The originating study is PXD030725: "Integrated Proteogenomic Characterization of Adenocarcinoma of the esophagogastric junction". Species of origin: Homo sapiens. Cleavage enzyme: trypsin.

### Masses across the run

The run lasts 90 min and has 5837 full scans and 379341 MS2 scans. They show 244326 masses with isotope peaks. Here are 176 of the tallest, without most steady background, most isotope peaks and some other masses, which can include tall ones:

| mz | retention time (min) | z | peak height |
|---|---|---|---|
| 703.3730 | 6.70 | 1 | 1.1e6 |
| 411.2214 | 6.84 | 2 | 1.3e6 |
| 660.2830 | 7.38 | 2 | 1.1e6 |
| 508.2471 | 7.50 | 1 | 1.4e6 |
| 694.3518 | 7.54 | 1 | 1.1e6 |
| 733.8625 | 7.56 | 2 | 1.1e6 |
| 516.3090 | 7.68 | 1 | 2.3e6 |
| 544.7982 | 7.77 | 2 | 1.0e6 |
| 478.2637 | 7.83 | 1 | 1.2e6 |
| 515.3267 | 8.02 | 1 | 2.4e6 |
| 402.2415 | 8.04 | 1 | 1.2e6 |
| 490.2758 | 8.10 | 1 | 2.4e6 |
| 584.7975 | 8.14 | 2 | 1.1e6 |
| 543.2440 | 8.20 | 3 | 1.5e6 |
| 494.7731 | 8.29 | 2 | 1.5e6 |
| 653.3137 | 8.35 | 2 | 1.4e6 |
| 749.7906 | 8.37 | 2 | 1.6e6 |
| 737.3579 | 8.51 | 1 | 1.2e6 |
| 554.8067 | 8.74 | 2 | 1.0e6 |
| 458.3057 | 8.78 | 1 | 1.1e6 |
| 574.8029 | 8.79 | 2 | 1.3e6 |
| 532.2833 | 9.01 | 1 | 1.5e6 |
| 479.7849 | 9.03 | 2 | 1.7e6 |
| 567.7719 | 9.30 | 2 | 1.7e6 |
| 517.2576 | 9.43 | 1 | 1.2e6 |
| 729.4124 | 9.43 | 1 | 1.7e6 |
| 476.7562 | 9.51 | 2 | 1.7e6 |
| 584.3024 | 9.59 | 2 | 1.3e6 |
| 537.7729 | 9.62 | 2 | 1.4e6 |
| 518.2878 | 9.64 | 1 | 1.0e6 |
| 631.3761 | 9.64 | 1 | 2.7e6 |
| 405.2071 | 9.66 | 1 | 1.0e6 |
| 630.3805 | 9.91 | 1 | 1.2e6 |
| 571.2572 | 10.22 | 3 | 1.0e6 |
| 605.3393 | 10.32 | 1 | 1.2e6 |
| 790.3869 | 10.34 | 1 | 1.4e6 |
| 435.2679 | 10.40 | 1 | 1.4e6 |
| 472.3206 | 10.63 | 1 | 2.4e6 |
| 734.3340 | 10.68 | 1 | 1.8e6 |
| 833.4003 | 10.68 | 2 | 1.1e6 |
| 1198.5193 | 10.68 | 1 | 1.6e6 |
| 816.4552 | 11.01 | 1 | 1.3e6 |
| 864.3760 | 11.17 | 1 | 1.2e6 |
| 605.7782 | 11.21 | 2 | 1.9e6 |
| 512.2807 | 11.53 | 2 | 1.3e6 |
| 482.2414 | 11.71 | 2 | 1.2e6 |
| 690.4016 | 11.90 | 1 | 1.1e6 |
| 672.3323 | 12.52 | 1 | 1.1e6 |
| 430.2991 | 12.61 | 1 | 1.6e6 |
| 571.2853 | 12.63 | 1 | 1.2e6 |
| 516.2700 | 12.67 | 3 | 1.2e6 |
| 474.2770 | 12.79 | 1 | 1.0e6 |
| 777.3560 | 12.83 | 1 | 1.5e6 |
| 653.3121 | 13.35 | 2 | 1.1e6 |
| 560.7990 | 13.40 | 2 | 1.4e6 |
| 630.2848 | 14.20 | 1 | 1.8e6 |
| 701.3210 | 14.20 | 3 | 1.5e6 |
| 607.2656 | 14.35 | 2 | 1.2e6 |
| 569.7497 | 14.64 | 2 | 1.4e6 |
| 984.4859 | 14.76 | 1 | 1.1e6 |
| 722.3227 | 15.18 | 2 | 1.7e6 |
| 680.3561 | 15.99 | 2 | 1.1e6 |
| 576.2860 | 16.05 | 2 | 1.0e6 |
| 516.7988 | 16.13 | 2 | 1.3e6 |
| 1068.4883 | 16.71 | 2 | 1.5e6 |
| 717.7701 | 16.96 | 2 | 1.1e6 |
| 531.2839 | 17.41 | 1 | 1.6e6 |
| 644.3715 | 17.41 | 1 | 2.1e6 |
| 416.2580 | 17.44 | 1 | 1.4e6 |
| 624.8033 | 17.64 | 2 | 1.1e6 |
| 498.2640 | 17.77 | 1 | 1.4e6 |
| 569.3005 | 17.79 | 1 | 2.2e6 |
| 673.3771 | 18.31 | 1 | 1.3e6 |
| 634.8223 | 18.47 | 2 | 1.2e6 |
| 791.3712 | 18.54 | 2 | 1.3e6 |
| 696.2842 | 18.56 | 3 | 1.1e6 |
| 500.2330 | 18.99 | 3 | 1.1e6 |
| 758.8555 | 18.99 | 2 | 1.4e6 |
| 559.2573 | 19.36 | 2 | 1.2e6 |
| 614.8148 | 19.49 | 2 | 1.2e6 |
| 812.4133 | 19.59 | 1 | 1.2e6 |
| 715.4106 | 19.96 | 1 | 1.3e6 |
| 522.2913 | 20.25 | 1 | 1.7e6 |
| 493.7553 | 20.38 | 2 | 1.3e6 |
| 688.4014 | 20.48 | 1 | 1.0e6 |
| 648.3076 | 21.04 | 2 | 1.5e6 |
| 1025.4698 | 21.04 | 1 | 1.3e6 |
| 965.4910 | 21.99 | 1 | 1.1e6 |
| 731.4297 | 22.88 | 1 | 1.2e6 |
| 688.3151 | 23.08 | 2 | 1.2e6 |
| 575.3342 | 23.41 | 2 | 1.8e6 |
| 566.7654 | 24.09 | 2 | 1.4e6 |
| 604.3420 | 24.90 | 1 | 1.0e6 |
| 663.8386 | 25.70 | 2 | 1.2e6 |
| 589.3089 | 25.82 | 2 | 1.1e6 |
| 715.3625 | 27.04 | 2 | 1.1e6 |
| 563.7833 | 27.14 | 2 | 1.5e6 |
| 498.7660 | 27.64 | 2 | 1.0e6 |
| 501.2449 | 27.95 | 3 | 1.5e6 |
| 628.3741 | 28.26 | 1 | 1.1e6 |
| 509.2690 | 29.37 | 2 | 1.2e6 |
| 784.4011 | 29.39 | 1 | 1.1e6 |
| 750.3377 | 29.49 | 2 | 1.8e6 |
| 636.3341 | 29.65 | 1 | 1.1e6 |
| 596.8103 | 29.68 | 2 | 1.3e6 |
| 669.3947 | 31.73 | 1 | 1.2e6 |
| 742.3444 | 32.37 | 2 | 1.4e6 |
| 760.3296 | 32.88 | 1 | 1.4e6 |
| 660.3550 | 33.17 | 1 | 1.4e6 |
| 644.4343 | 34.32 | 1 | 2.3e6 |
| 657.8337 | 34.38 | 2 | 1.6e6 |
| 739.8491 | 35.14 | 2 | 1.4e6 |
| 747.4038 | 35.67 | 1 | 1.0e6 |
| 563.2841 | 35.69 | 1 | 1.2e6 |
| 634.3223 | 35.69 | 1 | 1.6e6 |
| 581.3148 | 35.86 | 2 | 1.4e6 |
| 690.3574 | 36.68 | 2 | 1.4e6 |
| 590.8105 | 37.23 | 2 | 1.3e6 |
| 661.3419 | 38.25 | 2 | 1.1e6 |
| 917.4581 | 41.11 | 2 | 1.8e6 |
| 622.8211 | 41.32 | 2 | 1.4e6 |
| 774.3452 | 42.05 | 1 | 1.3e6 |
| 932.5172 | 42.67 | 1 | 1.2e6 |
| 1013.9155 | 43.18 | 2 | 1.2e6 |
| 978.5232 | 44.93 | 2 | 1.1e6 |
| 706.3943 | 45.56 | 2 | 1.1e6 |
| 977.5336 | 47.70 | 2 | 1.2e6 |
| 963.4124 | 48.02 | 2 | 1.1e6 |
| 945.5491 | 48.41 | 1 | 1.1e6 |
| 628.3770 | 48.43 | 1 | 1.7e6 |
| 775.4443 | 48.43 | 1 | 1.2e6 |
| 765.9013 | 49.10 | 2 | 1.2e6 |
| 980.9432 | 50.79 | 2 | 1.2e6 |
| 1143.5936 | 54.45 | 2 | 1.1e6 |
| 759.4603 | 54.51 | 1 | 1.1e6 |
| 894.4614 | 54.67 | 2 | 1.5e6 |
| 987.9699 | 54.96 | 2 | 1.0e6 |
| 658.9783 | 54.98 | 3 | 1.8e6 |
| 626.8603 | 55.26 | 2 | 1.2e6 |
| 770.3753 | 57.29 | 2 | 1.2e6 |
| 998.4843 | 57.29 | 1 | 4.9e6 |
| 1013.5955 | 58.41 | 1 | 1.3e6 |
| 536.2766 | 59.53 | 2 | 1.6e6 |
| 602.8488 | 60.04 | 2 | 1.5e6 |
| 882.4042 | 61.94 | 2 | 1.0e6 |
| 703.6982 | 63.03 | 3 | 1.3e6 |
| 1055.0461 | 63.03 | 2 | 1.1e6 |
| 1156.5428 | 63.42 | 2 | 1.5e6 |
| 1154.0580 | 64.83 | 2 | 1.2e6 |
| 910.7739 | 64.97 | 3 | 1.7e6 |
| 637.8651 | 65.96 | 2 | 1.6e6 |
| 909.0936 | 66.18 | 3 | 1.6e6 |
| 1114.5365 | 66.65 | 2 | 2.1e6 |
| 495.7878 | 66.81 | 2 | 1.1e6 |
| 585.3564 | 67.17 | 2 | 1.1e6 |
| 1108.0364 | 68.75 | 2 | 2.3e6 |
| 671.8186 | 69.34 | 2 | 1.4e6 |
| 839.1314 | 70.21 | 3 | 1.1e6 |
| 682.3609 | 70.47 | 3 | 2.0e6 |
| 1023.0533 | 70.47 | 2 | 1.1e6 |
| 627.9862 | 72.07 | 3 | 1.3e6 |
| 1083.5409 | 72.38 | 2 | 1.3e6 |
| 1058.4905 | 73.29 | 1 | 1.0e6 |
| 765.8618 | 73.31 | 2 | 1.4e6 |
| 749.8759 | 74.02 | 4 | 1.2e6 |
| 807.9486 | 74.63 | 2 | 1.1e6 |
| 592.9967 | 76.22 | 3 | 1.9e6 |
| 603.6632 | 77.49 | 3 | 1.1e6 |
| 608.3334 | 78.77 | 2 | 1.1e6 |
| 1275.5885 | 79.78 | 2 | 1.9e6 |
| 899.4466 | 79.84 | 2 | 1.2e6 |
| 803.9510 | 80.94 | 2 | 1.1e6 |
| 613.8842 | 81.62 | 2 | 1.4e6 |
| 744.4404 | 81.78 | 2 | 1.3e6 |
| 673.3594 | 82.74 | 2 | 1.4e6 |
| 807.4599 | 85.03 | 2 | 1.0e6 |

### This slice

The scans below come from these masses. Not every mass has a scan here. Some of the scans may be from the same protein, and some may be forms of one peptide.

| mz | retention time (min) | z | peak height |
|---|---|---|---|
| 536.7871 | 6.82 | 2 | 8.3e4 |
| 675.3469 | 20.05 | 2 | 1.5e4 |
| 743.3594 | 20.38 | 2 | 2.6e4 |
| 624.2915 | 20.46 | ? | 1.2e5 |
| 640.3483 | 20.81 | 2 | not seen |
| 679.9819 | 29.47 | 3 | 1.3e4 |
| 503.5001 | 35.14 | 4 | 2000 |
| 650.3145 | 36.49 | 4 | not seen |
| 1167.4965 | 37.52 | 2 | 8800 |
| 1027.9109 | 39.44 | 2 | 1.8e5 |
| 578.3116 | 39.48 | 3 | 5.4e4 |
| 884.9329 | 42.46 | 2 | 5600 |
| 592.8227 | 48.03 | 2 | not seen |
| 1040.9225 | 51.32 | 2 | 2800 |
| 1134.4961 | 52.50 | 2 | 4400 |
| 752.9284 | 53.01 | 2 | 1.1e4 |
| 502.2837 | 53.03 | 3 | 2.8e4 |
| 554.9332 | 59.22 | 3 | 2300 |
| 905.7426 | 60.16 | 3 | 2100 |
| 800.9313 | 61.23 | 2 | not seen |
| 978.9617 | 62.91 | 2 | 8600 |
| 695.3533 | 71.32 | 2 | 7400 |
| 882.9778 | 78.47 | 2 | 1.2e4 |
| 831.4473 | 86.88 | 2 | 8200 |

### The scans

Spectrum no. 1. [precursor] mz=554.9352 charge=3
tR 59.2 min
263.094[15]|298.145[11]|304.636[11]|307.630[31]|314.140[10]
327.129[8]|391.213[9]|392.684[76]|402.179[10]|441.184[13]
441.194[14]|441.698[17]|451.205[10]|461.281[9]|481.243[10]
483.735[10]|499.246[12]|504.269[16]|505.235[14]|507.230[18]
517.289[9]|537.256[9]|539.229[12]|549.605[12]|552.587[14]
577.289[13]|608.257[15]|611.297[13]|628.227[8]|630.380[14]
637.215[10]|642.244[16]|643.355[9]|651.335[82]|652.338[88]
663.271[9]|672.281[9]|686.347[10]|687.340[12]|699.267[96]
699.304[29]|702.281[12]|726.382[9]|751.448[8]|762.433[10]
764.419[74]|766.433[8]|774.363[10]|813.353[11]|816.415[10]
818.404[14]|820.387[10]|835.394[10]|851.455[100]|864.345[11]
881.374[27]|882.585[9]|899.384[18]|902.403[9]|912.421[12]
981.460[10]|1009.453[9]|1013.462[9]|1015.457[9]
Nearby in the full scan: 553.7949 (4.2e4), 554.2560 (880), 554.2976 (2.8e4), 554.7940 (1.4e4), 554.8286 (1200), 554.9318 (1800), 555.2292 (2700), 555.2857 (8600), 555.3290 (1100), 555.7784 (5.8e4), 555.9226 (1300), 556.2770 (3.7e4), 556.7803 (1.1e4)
Annotation: int(AC[+57.0215]GI) at 402.179, b8-18(2+) at 441.194, y4 at 504.269, b5 at 642.244, y5 at 651.335, y12-18(2+) at 686.347, b6 at 699.267, y6 at 764.419, y7 at 851.455, b8-18 at 881.374, b8 at 899.384
Best candidate: C[+57.0215]LHAC[+57.0215]GISLFDLEK [good, 90%]
Protein: E3 ubiquitin-protein ligase MYCBP2 (MYCBP2, O75592)

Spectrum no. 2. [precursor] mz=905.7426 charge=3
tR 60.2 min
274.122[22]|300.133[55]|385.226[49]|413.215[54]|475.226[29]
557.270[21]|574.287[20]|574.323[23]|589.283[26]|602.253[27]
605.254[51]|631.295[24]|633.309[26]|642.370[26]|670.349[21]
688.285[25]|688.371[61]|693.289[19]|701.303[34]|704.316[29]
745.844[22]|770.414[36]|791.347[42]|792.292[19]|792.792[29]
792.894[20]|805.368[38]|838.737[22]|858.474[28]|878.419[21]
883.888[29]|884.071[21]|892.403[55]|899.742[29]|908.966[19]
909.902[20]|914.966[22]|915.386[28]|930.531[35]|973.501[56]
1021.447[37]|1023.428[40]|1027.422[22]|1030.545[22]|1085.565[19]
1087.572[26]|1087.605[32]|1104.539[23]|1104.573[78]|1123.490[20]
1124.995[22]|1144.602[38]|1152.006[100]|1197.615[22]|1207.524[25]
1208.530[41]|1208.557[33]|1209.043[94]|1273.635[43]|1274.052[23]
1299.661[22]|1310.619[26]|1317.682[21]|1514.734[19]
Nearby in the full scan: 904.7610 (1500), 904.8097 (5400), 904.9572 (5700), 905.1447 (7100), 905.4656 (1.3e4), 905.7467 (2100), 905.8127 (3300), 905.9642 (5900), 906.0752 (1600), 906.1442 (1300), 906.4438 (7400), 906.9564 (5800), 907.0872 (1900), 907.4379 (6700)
Annotation: b3 at 300.133, a4 at 385.226, b4 at 413.215, b6 at 557.270, y5 at 633.309, b7 at 670.349, y7 at 805.368, y8 at 892.403, prec-18(3+) at 899.742, y16(2+) at 915.386, y9 at 1021.447, y18(2+) at 1023.428, y20(2+) at 1123.490, y21(2+) at 1152.006, y10 at 1207.524, y22(2+) at 1208.530, y23(2+) at 1274.052
Best candidate: PAMIGSLTDGSTETFWESGDEDKNK [firm, 99%]
Protein: E3 ubiquitin-protein ligase MYCBP2 (MYCBP2, O75592)

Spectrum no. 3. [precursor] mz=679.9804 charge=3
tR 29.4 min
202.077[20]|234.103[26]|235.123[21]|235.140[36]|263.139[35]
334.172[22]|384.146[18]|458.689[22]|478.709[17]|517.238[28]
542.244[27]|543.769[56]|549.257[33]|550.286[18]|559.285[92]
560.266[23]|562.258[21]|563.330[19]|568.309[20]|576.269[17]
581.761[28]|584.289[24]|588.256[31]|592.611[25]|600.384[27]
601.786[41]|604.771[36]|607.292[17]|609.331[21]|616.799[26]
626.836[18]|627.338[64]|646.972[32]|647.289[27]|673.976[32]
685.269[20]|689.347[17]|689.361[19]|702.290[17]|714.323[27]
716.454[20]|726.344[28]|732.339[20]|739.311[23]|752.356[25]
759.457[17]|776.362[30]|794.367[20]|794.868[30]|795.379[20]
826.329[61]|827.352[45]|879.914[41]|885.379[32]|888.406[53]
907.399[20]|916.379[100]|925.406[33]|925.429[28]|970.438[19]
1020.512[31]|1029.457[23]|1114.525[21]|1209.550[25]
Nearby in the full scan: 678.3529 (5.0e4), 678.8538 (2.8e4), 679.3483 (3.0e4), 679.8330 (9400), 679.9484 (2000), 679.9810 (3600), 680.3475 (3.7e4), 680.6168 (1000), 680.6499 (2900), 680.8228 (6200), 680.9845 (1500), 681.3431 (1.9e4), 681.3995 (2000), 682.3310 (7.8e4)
Annotation: a2 at 235.140, b2 at 263.139, b5 at 588.256, y10(2+) at 604.771, prec-18(3+) at 673.976, b7 at 702.290, y6 at 739.311, y14(2+) at 794.367, y14(2+) M+1 at 794.868, y7 at 826.329, y16(2+) at 888.406, y8-18 at 907.399, y8 at 925.406
Best candidate: VYMGHGGKPWVSDFSHPH [good, 90%]
Protein: Cytosolic non-specific dipeptidase (CNDP2, Q96KP4)

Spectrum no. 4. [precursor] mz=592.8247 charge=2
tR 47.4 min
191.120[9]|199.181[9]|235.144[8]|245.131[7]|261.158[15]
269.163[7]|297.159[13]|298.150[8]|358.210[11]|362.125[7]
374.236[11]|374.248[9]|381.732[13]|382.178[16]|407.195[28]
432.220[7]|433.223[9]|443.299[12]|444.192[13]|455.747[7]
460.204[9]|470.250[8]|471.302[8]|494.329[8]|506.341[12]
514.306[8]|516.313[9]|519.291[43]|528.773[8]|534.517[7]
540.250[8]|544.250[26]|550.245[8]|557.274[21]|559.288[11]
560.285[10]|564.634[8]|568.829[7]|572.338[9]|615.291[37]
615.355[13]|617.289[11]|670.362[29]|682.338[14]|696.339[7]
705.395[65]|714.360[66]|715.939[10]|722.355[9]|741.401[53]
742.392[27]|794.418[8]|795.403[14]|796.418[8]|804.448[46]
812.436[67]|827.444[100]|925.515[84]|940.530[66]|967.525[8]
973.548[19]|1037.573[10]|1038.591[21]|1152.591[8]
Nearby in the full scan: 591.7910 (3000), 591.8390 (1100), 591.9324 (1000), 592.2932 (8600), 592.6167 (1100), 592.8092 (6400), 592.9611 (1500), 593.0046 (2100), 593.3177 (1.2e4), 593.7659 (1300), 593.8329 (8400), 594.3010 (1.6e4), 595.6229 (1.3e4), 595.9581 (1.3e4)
Annotation: b2 at 245.131, b3 at 358.210, y3 at 407.195, a4 at 443.299, b4 at 471.302, y9(2+) at 519.291, y4 at 544.250, y5 at 615.291, y6-18 at 696.339, y6 at 714.360, y7 at 827.444, y8 at 940.530, y9 at 1037.573
Best candidate: FPLLVAHMEK [firm, 99%]
Protein: E3 ubiquitin-protein ligase MYCBP2 (MYCBP2, O75592)

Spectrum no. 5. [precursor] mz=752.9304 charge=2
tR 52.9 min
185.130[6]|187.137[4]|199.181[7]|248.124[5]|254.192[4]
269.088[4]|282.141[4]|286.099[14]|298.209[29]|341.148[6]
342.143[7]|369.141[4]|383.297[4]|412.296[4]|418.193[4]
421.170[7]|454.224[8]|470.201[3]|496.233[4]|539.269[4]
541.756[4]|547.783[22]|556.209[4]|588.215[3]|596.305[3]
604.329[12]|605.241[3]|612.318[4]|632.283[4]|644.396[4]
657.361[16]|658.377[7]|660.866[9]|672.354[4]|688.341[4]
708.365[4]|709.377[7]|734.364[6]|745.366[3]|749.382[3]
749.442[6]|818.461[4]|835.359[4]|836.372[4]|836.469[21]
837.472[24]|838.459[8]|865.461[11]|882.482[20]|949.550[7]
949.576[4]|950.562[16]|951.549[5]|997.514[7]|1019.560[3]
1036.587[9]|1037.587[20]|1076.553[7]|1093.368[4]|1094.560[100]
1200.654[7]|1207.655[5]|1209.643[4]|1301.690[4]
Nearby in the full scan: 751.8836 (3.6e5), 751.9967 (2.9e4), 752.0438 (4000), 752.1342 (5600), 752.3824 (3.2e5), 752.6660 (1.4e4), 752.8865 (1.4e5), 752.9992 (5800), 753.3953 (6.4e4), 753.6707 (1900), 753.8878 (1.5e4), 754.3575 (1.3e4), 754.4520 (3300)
Annotation: b2 at 185.130, b3 at 298.209, y9-17(2+) at 539.269, y9(2+) at 547.783, y10(2+) at 604.329, y11(2+) at 660.866, y9-18 at 1076.553, y9 at 1094.560, y10 at 1207.655
Best candidate: AILLDWLMFIAAK [fair, 75%]
Protein: a variant or close relative of G1/S-specific cyclin-E1 (CCNE1, P24864), if the peptide is right

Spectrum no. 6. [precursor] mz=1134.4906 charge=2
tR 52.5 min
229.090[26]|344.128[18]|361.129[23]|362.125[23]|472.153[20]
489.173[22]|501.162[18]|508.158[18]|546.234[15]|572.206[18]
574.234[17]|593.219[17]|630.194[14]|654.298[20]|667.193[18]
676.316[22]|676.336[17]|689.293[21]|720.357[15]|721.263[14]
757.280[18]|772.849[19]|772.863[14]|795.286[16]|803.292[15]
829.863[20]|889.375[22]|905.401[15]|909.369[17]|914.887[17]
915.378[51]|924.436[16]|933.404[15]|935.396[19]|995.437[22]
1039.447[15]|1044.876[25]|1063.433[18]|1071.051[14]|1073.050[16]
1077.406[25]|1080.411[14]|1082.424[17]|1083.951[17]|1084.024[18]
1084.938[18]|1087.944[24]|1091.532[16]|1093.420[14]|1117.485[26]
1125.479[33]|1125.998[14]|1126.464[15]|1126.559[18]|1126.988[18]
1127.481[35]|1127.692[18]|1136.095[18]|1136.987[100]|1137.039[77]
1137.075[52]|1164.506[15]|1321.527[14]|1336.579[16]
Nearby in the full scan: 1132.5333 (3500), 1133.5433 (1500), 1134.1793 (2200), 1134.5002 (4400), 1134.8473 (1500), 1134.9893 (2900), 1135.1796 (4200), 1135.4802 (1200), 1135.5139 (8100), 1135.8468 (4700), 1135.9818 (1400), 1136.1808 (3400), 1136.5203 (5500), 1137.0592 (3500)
Annotation: b2 at 229.090, b4-17 at 472.153, b4 at 489.173, b5-18 at 572.206, b7-17 at 803.292, a8 at 905.401, b8-18 at 915.378, b8 at 933.404, b9 at 1093.420, prec-18(2+) at 1125.479, prec-17(2+) at 1125.998
Best candidate: NNMETETLC[+57.0215]SDEDAQELLR [tentative, 60%]
Protein: Rap guanine nucleotide exchange factor 2 (RAPGEF2, Q9Y4G8), if the peptide is right

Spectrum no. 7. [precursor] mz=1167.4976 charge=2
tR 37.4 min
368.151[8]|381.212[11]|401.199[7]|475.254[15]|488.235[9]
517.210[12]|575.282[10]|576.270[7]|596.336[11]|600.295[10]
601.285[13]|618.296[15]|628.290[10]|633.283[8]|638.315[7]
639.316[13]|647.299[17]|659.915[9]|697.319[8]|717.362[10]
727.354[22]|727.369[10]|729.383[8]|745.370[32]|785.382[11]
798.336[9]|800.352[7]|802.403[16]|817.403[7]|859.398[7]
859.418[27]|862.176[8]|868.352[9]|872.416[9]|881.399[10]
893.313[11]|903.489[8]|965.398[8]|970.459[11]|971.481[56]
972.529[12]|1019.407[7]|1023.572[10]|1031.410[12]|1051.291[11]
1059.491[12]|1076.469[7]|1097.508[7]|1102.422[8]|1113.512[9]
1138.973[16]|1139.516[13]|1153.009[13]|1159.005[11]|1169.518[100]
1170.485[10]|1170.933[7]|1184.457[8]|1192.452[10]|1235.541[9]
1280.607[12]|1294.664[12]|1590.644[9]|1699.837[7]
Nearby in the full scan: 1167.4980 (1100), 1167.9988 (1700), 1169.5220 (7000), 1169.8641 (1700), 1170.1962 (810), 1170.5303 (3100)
Annotation: y3 at 381.212, b5 at 488.235, b7-18 at 628.290, y5 at 638.315, b8-18 at 727.369, b8 at 745.370, y6 at 798.336, b9 at 802.403, prec-17(2+) at 1159.005, b13 at 1235.541
Best candidate: SGTELSAVGSVC[+57.0215]SDADC[+57.0215]QEYAK [good, 90%]
Protein: E3 ubiquitin-protein ligase MYCBP2 (MYCBP2, O75592)

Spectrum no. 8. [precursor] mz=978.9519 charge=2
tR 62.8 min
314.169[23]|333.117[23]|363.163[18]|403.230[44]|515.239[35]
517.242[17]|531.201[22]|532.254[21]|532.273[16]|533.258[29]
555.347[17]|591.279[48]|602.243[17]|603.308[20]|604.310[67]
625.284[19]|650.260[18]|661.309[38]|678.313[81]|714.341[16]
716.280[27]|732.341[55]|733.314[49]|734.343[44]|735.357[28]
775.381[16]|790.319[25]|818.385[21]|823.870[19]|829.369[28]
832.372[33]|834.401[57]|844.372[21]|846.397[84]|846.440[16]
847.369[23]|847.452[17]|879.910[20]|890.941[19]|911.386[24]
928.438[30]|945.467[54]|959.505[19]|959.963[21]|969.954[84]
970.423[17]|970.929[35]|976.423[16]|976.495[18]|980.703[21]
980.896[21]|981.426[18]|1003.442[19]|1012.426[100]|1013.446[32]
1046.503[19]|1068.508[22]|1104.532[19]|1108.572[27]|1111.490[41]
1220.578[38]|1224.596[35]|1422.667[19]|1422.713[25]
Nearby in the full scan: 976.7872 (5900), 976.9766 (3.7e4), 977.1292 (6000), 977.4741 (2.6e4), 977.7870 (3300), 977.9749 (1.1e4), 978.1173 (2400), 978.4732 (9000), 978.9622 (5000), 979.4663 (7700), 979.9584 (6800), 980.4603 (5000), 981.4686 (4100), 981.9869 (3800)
Annotation: b3 at 314.169, y5 at 591.279, y6 at 678.313, y8 at 834.401, prec-18(2+) at 969.954, prec-17(2+) at 970.423, prec-17(2+) M+1 at 970.929, b9 at 976.423, y10 at 1068.508
Best candidate: AEILC[+57.0215]MGNSFGVSPTMDK [good, 90%]
Protein: Rap guanine nucleotide exchange factor 2 (RAPGEF2, Q9Y4G8)

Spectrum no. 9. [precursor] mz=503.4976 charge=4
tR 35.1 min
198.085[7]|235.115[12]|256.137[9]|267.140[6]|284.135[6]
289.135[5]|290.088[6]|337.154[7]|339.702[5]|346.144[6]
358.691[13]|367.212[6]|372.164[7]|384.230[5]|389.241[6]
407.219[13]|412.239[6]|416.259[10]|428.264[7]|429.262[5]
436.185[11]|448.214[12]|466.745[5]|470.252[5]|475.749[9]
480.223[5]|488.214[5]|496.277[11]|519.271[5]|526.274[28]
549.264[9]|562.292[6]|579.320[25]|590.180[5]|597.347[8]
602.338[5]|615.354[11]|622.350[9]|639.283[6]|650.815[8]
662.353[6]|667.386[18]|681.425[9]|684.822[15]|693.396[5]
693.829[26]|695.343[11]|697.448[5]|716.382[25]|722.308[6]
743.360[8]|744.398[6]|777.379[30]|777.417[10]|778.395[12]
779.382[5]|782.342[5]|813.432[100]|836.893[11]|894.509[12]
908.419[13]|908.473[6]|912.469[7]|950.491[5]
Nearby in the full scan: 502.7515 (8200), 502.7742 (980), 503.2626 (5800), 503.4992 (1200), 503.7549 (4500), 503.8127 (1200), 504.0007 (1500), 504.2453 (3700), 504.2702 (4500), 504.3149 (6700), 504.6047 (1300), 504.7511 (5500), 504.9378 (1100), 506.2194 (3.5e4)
Annotation: int(HP) at 235.115, y6(2+) at 358.691, int(FSH) at 372.164, y7(2+) at 407.219, y4 at 416.259, y8(2+) at 475.749, int(WVSD) at 488.214, b5 at 526.274, y5-17 at 562.292, y5 at 579.320, y12-18(2+) at 684.822, y12(2+) at 693.829, b7-17 at 695.343, y6 at 716.382, y13(2+) at 743.360, y7 at 813.432, y8 at 950.491
Best candidate: GGKPWVSDFSHPHYLAGR [good, 90%]
Protein: Cytosolic non-specific dipeptidase (CNDP2, Q96KP4)

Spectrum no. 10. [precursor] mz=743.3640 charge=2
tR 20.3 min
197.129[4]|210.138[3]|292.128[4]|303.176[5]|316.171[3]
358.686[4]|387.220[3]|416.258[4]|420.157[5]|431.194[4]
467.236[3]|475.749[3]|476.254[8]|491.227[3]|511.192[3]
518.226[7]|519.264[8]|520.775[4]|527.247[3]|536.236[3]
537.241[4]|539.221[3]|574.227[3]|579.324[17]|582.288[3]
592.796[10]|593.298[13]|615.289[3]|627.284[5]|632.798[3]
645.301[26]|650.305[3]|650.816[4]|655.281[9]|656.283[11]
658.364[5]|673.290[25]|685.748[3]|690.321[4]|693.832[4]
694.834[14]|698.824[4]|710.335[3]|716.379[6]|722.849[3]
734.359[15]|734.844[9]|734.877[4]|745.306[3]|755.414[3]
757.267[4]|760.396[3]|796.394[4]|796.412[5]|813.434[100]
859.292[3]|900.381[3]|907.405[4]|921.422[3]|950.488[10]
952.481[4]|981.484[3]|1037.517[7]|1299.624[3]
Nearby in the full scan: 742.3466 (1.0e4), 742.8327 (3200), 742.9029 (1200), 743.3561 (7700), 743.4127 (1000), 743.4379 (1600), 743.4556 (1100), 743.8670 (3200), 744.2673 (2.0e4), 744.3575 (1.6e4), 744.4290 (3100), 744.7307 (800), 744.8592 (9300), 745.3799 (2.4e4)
Relative to scan 9, the neutral mass is about 525.25 Da lighter. Shared peaks include that scan's y4, y5, y6, y6(2+), y7, y8, y8(2+) and y12(2+).
Annotation: y3 at 303.176, y6(2+) at 358.686, y4 at 416.258, b4-18 at 431.194, y8-17(2+) at 467.236, y8(2+) at 475.749, b5-18 at 518.226, y9(2+) at 519.264, b5 at 536.236, y5 at 579.324, y10(2+) at 592.796, y10(2+) M+1 at 593.298, y11(2+) at 650.305, b6-18 at 655.281, b6 at 673.290, y12(2+) at 693.832, y6 at 716.379, prec-18(2+) at 734.359, prec-17(2+) at 734.844, y7-17 at 796.412, y7 at 813.434, b8 at 907.405, y8 at 950.488, y9 at 1037.517, y11 at 1299.624
Best candidate: VSDFSHPHYLAGR [firm, 99%]
Protein: Cytosolic non-specific dipeptidase (CNDP2, Q96KP4)

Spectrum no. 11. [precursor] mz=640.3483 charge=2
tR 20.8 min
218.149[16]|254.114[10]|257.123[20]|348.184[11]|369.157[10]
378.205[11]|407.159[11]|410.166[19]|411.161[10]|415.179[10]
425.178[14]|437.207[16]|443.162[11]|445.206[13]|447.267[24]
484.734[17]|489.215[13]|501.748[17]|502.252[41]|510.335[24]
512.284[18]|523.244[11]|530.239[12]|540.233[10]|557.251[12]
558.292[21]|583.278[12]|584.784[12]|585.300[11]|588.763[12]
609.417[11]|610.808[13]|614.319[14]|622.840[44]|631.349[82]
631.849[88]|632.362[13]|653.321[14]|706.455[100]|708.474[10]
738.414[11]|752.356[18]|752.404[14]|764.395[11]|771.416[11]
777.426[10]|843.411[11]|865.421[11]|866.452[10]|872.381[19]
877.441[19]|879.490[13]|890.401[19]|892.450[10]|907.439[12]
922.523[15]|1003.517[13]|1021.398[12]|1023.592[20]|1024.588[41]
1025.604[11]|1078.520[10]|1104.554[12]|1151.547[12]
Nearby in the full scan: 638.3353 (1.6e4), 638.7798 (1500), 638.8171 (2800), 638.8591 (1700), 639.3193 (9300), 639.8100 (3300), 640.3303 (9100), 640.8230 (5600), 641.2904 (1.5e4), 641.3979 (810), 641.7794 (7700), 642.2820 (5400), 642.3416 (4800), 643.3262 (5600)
Annotation: b2 at 257.123, int(TSEP) at 415.179, b4 at 445.206, b9-18(2+) at 501.748, b9-17(2+) at 502.252, y4 at 510.335, b10-18(2+) at 558.292, y5 at 609.417, prec-18(2+) at 631.349, prec-17(2+) at 631.849, y6 at 706.455, b7-18 at 752.356, b8-17 at 890.401, b8 at 907.439, y8 at 922.523, y9 at 1023.592
Best candidate: QQTSEPVHILK [firm, 99%]
Protein: E3 ubiquitin-protein ligase MYCBP2 (MYCBP2, O75592)

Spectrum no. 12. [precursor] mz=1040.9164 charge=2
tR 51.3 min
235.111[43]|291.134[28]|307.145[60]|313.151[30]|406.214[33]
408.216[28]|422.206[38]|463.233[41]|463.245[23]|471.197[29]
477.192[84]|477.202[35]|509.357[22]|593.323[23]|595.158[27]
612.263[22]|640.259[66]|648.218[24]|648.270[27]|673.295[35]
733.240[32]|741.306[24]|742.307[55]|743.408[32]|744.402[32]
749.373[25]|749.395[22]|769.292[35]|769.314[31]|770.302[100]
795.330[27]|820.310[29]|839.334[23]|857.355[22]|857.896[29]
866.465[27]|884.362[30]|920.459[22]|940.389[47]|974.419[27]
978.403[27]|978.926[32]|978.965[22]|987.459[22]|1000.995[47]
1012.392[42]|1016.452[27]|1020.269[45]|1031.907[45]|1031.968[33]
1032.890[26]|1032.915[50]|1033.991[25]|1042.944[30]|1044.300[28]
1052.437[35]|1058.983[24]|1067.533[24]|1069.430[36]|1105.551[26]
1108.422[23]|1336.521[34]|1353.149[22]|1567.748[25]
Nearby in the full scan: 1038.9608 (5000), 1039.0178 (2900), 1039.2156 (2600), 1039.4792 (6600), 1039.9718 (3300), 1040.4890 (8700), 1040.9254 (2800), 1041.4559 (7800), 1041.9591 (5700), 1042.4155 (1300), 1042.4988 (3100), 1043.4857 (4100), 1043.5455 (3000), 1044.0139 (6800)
Annotation: b2 at 291.134, y2 at 307.145, y3 at 406.214, y4 at 463.233, b4 at 477.202, a5 at 612.263, b5 at 640.259, a6 at 741.306, b6 at 769.314, y8 at 1012.392, prec-18(2+) at 1031.907, b9-17 at 1052.437, b9 at 1069.430, y9-18 at 1108.422
Best candidate: [+26.0157]-TYADYESVNEC[+57.0215]MEGVC[+57.0215]K [good, 90%]
Protein: Enhancer of rudimentary homolog (ERH, P84090)

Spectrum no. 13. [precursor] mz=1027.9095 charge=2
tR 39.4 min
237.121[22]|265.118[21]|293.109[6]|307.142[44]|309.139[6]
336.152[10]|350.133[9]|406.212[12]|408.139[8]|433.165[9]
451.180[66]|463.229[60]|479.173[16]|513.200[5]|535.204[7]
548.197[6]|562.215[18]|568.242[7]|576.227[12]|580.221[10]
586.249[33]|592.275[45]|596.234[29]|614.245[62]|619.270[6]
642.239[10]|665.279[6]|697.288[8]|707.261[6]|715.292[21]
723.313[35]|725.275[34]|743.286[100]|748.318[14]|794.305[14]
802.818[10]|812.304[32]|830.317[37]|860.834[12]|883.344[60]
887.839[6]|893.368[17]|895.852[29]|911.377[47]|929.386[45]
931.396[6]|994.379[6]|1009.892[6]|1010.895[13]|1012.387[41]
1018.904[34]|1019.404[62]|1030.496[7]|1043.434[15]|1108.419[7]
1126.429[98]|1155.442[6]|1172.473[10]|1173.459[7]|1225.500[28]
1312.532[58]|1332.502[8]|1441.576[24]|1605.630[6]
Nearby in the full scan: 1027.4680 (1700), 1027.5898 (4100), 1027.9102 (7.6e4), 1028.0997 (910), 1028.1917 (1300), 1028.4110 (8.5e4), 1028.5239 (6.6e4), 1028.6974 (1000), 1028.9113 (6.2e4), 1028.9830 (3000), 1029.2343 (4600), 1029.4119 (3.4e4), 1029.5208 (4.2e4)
Against scan 12, the neutral mass is about 26.01 Da lighter. Shared peaks include scan 12's y2, y3, y4 and y8. Shifted by that mass: scan 12's b2 to 265.118, b4 to 451.180, b5 to 614.245, b6 to 743.286, b9 to 1043.434.
Annotation: a2 at 237.121, b2 at 265.118, y2 at 307.142, b3 at 336.152, int(YAD) at 350.133, y3 at 406.212, int(DYE) at 408.139, b4 at 451.180, y4 at 463.229, int(ADYE) at 479.173, int(YADY) at 513.200, a5 at 586.249, y5 at 592.275, b5-18 at 596.234, b5 at 614.245, a6 at 715.292, y6 at 723.313, b6-18 at 725.275, b6 at 743.286, y13-17(2+) at 794.305, y13(2+) at 802.818, b7-18 at 812.304, b7 at 830.317, y7 at 883.344, y15(2+) at 895.852, b8-18 at 911.377, b8 at 929.386, y8-18 at 994.379, y8 at 1012.387, prec-18(2+) at 1018.904, prec-17(2+) at 1019.404, b9 at 1043.434, y9-18 at 1108.419, y9 at 1126.429, b10-17 at 1155.442, b10 at 1172.473, y10 at 1225.500, y11 at 1312.532, b11 at 1332.502, y12 at 1441.576
Best candidate: TYADYESVNEC[+57.0215]MEGVC[+57.0215]K [firm, 99%]
Protein: Enhancer of rudimentary homolog (ERH, P84090)

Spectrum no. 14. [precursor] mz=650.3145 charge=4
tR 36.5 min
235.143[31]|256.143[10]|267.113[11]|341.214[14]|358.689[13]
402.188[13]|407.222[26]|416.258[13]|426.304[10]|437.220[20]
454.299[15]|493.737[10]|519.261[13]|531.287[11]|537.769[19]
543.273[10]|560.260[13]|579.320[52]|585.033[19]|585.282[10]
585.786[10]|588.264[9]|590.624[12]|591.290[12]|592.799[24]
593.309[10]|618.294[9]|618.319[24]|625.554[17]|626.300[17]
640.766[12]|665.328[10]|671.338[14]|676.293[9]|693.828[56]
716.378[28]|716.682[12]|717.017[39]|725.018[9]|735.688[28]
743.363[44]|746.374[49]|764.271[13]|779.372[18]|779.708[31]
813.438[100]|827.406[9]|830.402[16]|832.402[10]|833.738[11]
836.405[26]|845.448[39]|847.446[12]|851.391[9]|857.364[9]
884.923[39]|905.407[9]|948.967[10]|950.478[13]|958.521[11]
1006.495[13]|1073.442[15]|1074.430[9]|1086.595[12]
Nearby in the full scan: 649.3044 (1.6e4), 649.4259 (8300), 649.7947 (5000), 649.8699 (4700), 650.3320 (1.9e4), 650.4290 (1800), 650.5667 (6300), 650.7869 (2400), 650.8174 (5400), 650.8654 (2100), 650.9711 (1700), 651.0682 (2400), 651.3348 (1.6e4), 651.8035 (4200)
Compared with scan 9, this peptide measures about 587.27 Da heavier. The peaks in common include that scan's y5, y6, y6(2+), y7, y7(2+), y8, y12(2+) and y13(2+).
Annotation: a2 at 235.143, y6(2+) at 358.689, y7(2+) at 407.222, y4 at 416.258, y9(2+) at 519.261, a5 at 560.260, y5 at 579.320, b5 at 588.264, y10(2+) at 592.799, y12(2+) at 693.828, y6 at 716.378, y19(3+) at 716.682, y20(3+) at 735.688, y13(2+) at 743.363, y21(3+) at 779.372, y21(3+) M+1 at 779.708, y7 at 813.438, y14-18(2+) at 827.406, b8 at 830.402, y22(3+) at 833.738, y14(2+) at 836.405, y15(2+) at 884.923, y16(2+) at 948.967, y8 at 950.478
Best candidate: VYMGHGGKPWVSDFSHPHYLAGR [firm, 99%]
Protein: Cytosolic non-specific dipeptidase (CNDP2, Q96KP4)

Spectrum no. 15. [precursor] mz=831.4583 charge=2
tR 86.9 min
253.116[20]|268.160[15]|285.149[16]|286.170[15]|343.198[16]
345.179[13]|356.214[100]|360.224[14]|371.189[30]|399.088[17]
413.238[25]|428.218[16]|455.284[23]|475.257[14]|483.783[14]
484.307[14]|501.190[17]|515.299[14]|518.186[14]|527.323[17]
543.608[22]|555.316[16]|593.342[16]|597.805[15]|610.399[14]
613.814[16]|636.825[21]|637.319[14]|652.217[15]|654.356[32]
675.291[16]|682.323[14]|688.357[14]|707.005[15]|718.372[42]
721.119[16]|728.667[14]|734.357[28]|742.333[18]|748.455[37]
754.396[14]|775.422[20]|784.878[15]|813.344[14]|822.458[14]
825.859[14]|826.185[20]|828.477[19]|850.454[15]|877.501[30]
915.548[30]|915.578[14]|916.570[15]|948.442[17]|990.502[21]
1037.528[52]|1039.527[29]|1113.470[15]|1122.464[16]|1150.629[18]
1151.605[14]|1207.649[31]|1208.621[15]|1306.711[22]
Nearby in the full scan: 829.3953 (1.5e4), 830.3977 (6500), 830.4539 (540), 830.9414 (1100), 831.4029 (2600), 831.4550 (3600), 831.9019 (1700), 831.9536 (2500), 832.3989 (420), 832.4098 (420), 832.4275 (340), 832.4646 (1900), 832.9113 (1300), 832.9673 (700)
Annotation: b3 at 356.214, b4 at 455.284, y4-18 at 484.307, y12(2+) at 718.372, y6 at 748.455, prec-18(2+) at 822.458, y7 at 877.501, y8 at 1037.528, y9 at 1150.629, y10 at 1207.649, y11 at 1306.711
Best candidate: IIEVGLC[+57.0215]EVFELIK [firm, 99%]
Protein: E3 ubiquitin-protein ligase MYCBP2 (MYCBP2, O75592)

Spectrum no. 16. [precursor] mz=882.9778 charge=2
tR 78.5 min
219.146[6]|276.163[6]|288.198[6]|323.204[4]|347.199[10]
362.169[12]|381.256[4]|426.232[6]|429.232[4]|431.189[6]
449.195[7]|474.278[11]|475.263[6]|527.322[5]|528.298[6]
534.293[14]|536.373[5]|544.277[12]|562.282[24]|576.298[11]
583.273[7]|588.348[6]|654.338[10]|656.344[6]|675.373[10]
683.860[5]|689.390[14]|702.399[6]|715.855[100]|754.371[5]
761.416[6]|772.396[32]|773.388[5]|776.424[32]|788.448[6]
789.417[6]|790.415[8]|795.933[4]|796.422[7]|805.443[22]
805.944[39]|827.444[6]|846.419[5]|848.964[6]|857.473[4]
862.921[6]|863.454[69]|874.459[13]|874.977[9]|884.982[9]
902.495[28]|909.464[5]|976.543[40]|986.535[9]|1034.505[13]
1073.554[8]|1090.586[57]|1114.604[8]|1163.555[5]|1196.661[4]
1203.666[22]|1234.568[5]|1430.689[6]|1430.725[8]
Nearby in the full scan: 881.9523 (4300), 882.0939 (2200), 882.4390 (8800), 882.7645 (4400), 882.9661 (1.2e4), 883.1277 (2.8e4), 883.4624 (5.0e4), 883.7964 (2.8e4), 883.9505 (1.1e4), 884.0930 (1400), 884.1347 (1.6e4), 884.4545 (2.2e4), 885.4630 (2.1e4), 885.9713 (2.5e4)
Annotation: a2 at 219.146, y2 at 276.163, y3 at 347.199, b3 at 362.169, int(DSLL) at 429.232, b4-18 at 431.189, b4 at 449.195, y4 at 475.263, a5 at 534.293, b5-18 at 544.277, b5 at 562.282, y5 at 588.348, b6 at 675.373, y6 at 689.390, y13(2+) at 702.399, a7 at 761.416, b7-17 at 772.396, y7 at 776.424, b7 at 789.417, y8-17 at 846.419, y8 at 863.454, prec-17(2+) at 874.459, b8 at 902.495, y9 at 976.543, y10-17 at 1073.554, y10 at 1090.586, y11 at 1203.666
Best candidate: VFDSLLNLSSTLQATR [firm, 99%]
Protein: Claudin-1 (CLDN1, O95832)

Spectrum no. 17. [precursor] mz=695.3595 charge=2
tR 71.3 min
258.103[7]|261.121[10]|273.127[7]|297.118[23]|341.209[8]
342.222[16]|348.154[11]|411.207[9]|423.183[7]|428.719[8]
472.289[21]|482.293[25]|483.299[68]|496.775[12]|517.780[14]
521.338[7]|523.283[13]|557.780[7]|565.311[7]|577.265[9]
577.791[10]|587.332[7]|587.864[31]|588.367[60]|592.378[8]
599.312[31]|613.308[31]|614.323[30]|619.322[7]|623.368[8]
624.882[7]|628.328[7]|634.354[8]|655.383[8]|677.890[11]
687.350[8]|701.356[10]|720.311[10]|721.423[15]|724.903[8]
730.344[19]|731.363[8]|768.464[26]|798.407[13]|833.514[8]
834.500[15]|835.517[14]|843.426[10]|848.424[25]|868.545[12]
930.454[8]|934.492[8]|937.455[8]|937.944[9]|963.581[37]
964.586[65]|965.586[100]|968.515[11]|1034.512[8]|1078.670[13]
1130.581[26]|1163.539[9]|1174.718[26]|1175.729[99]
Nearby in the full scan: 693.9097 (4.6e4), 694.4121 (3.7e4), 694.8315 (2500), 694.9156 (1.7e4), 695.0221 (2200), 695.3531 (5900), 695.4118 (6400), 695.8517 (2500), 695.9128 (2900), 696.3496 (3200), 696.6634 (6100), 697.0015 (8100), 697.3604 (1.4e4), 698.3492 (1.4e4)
Annotation: y4 at 472.289, y6 at 701.356, y7 at 848.424, y8 at 1034.512, y9 at 1163.539
Best candidate: LLEWFNDPSLR [good, 85%]
Protein: Rap guanine nucleotide exchange factor 2 (RAPGEF2, Q9Y4G8)

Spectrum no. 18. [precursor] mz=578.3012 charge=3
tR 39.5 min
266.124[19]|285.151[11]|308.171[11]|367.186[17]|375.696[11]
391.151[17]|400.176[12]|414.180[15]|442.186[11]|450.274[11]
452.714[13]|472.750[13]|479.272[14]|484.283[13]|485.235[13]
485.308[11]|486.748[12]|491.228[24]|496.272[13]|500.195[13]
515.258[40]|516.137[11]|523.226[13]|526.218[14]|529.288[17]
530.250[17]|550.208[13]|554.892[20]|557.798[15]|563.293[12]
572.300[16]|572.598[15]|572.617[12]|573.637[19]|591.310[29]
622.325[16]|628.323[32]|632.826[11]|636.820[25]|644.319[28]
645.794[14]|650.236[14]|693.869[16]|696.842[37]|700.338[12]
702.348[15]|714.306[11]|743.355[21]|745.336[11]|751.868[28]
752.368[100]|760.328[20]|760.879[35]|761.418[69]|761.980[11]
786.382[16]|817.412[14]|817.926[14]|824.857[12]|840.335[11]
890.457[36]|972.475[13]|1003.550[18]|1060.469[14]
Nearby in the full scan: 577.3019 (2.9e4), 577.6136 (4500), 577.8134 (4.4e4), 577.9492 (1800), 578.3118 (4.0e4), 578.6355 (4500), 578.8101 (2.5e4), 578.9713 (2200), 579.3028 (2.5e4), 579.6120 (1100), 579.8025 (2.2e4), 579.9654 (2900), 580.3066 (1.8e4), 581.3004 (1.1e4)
Annotation: int(QH) at 266.124, b5(2+) at 308.171, b8(2+) at 486.748, b9(2+) at 515.258, b10-17(2+) at 563.293, prec-18(3+) at 572.300, y5 at 591.310, y11(2+) at 628.323, y12(2+) at 696.842, y13-18(2+) at 751.868, y13-17(2+) at 752.368, y13(2+) at 760.879, y7 at 761.418, y14(2+) at 817.412, y8 at 890.457, b8 at 972.475, y9 at 1003.550
Best candidate: VIQHHDLEGLEIAMK [firm, 99%]
Protein: E3 ubiquitin-protein ligase MYCBP2 (MYCBP2, O75592)

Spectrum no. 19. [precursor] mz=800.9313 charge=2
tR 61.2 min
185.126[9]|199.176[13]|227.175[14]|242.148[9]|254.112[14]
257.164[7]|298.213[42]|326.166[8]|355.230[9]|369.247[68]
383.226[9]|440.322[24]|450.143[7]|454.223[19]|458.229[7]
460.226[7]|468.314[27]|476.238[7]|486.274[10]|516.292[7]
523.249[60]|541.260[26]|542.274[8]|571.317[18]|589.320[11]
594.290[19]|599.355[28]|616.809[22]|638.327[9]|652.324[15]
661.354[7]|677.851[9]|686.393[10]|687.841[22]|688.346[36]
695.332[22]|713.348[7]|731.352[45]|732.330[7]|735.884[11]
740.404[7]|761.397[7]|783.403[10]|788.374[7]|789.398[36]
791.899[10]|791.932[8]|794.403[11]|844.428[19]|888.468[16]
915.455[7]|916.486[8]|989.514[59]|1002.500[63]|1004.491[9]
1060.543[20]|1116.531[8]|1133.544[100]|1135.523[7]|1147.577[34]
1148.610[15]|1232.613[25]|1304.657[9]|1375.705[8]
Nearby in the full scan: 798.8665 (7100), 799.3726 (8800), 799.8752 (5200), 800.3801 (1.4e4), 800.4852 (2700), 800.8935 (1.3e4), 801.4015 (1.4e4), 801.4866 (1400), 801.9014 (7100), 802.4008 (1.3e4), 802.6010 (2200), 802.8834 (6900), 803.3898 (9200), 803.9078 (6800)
Annotation: int(LA) at 185.126, b2 at 227.175, int(AAV) at 242.148, b3 at 298.213, int(LAAV) at 355.230, b4 at 369.247, a5 at 440.322, b5 at 468.314, y5 at 571.317, b6 at 599.355, y11(2+) at 616.809, y12(2+) at 652.324, b7 at 686.393, y13(2+) at 687.841, y13(2+) M+1 at 688.346, y6-18 at 713.348, y6 at 731.352, y14-17(2+) at 735.884, prec-18(2+) at 791.932, y7 at 844.428, y8 at 915.455, y9 at 1002.500, y10-17 at 1116.531, y10 at 1133.544, y11 at 1232.613
Best candidate: LLAAVMSALC[+57.0215]HTSVK [firm, 99%]
Protein: E3 ubiquitin-protein ligase MYCBP2 (MYCBP2, O75592)

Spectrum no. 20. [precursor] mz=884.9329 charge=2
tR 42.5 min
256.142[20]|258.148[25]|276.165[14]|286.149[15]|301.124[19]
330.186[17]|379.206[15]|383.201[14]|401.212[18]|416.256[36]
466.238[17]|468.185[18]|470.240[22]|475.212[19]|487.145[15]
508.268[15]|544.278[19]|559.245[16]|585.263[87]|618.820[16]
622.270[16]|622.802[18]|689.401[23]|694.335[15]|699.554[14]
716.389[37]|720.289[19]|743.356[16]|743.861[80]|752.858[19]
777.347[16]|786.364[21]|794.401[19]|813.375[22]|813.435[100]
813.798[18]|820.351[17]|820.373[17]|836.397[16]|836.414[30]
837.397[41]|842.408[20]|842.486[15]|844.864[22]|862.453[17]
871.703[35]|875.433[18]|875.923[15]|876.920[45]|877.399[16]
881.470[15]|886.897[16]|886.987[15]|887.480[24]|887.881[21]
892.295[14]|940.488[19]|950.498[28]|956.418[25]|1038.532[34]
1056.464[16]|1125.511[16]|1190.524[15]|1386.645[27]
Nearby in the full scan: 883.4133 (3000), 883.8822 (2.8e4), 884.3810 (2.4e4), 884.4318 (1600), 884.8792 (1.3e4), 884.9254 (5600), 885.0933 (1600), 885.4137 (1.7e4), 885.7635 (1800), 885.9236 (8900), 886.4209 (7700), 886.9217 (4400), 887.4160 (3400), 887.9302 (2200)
Relative to scan 9, this peptide measures about 242.11 Da lighter. Recurring here: that scan's y4, y6, y7, y8 and y13(2+).
Annotation: a2 at 256.142, y3-17 at 286.149, b3 at 383.201, y4 at 416.256, b4 at 470.240, b5 at 585.263, y6 at 716.389, y13(2+) at 743.356, y7 at 813.435, y14(2+) at 836.397, prec-18(2+) at 875.923, y8 at 950.498, b8 at 956.418, b10 at 1190.524, y12 at 1386.645
Best candidate: PWVSDFSHPHYLAGR [firm, 99%]
Protein: Cytosolic non-specific dipeptidase (CNDP2, Q96KP4)

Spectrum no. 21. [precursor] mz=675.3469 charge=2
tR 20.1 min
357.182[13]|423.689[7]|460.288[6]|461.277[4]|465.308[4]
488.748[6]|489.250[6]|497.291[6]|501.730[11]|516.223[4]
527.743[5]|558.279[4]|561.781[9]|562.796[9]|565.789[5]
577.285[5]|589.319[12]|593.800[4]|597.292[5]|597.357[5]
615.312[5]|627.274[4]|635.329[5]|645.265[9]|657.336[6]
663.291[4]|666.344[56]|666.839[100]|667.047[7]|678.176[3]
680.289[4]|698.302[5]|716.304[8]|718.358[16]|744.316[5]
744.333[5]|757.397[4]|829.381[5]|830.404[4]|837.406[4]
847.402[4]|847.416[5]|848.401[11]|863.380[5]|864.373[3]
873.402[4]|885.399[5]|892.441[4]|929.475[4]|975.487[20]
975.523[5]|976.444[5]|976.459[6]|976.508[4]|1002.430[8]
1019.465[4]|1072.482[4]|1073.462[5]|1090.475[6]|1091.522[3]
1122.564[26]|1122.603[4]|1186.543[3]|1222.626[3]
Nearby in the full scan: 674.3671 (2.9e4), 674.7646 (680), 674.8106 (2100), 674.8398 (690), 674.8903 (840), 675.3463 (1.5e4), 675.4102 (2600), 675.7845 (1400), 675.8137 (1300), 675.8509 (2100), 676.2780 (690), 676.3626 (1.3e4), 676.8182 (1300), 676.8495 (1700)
Annotation: y9(2+) at 561.781, y5 at 589.319, b5-17 at 615.312, prec-18(2+) at 666.344, prec-17(2+) at 666.839, y6 at 718.358, y7 at 847.402, b7-17 at 873.402, y8 at 975.487, b8-17 at 1002.430, b8 at 1019.465, b9-18 at 1072.482, y9 at 1122.564
Best candidate: QVFKEEEEAIK [firm, 99%]
Protein: E3 ubiquitin-protein ligase MYCBP2 (MYCBP2, O75592)

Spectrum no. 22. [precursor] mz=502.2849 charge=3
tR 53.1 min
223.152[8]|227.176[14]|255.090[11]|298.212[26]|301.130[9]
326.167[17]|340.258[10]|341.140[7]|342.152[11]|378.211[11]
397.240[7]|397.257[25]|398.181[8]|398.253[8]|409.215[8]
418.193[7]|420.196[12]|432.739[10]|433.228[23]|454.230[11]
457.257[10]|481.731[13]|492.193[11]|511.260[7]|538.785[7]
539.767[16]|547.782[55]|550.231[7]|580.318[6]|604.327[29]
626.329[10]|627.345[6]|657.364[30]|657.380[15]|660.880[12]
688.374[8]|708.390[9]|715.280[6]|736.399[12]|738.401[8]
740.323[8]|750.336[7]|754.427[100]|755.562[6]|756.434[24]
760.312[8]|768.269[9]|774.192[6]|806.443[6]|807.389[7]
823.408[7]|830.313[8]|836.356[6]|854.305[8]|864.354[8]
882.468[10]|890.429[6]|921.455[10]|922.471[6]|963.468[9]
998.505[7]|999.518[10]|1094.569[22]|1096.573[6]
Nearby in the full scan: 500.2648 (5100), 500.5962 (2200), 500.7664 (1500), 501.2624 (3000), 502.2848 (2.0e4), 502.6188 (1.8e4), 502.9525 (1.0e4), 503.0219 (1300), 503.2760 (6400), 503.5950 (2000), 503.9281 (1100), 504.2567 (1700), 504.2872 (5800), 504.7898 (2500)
Annotation: b3 at 298.212, y7(2+) at 397.240, y9-18(2+) at 538.785, y9(2+) at 547.782, y10(2+) at 604.327, y11(2+) at 660.880, y9 at 1094.569
Best candidate: AILLDWLMFIAAK [fair, 75%]
Protein: a variant or close relative of G1/S-specific cyclin-E1 (CCNE1, P24864), if the peptide is right

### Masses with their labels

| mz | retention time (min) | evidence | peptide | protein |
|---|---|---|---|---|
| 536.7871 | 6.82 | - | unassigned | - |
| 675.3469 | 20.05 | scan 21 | QVFKEEEEAIK | MYCBP2 |
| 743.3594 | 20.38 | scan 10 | VSDFSHPHYLAGR | CNDP2 |
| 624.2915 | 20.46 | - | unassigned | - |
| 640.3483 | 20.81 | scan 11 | QQTSEPVHILK | MYCBP2 |
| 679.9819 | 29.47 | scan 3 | VYMGHGGKPWVSDFSHPH | CNDP2 |
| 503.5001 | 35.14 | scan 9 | GGKPWVSDFSHPHYLAGR | CNDP2 |
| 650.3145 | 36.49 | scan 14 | VYMGHGGKPWVSDFSHPHYLAGR | CNDP2 |
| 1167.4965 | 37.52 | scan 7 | SGTELSAVGSVC[+57.0215]SDADC[+57.0215]QEYAK | MYCBP2 |
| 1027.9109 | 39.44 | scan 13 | TYADYESVNEC[+57.0215]MEGVC[+57.0215]K | ERH |
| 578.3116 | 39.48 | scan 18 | VIQHHDLEGLEIAMK | MYCBP2 |
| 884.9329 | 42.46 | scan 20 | PWVSDFSHPHYLAGR | CNDP2 |
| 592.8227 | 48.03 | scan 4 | FPLLVAHMEK | MYCBP2 |
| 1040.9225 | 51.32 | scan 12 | [+26.0157]-TYADYESVNEC[+57.0215]MEGVC[+57.0215]K | ERH |
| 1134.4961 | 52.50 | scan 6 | NNMETETLC[+57.0215]SDEDAQELLR (uncertain) | RAPGEF2, if the peptide is right |
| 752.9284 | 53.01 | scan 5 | AILLDWLMFIAAK (uncertain) | a variant or close relative of CCNE1, if the peptide is right |
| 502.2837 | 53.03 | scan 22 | AILLDWLMFIAAK (uncertain) | a variant or close relative of CCNE1, if the peptide is right |
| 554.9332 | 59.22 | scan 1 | C[+57.0215]LHAC[+57.0215]GISLFDLEK | MYCBP2 |
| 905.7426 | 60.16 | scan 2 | PAMIGSLTDGSTETFWESGDEDKNK | MYCBP2 |
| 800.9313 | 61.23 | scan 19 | LLAAVMSALC[+57.0215]HTSVK | MYCBP2 |
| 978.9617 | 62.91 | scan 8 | AEILC[+57.0215]MGNSFGVSPTMDK | RAPGEF2 |
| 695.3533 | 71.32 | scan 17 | LLEWFNDPSLR | RAPGEF2 |
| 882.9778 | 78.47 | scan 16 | VFDSLLNLSSTLQATR | CLDN1 |
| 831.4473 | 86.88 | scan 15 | IIEVGLC[+57.0215]EVFELIK | MYCBP2 |

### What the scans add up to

- Scans 1, 2, 4, 7, 11, 15, 18, 19 and 21: 9 peptides of E3 ubiquitin-protein ligase MYCBP2 (MYCBP2, O75592). These scans cover residues 199-212, 505-518, 1398-1408, 1587-1601, 1635-1644, 3547-3561, 3754-3778, 4301-4311 and 4363-4384 of its 4678 residues.
- Scans 3, 9, 10, 14 and 20: 5 peptides of Cytosolic non-specific dipeptidase (CNDP2, Q96KP4). These scans cover residues 376-398 of its 475 residues.
- Scans 8 and 17: 2 peptides of Rap guanine nucleotide exchange factor 2 (RAPGEF2, Q9Y4G8). These scans cover residues 190-207 and 316-326 of its 1499 residues. Scan 6 may belong here too.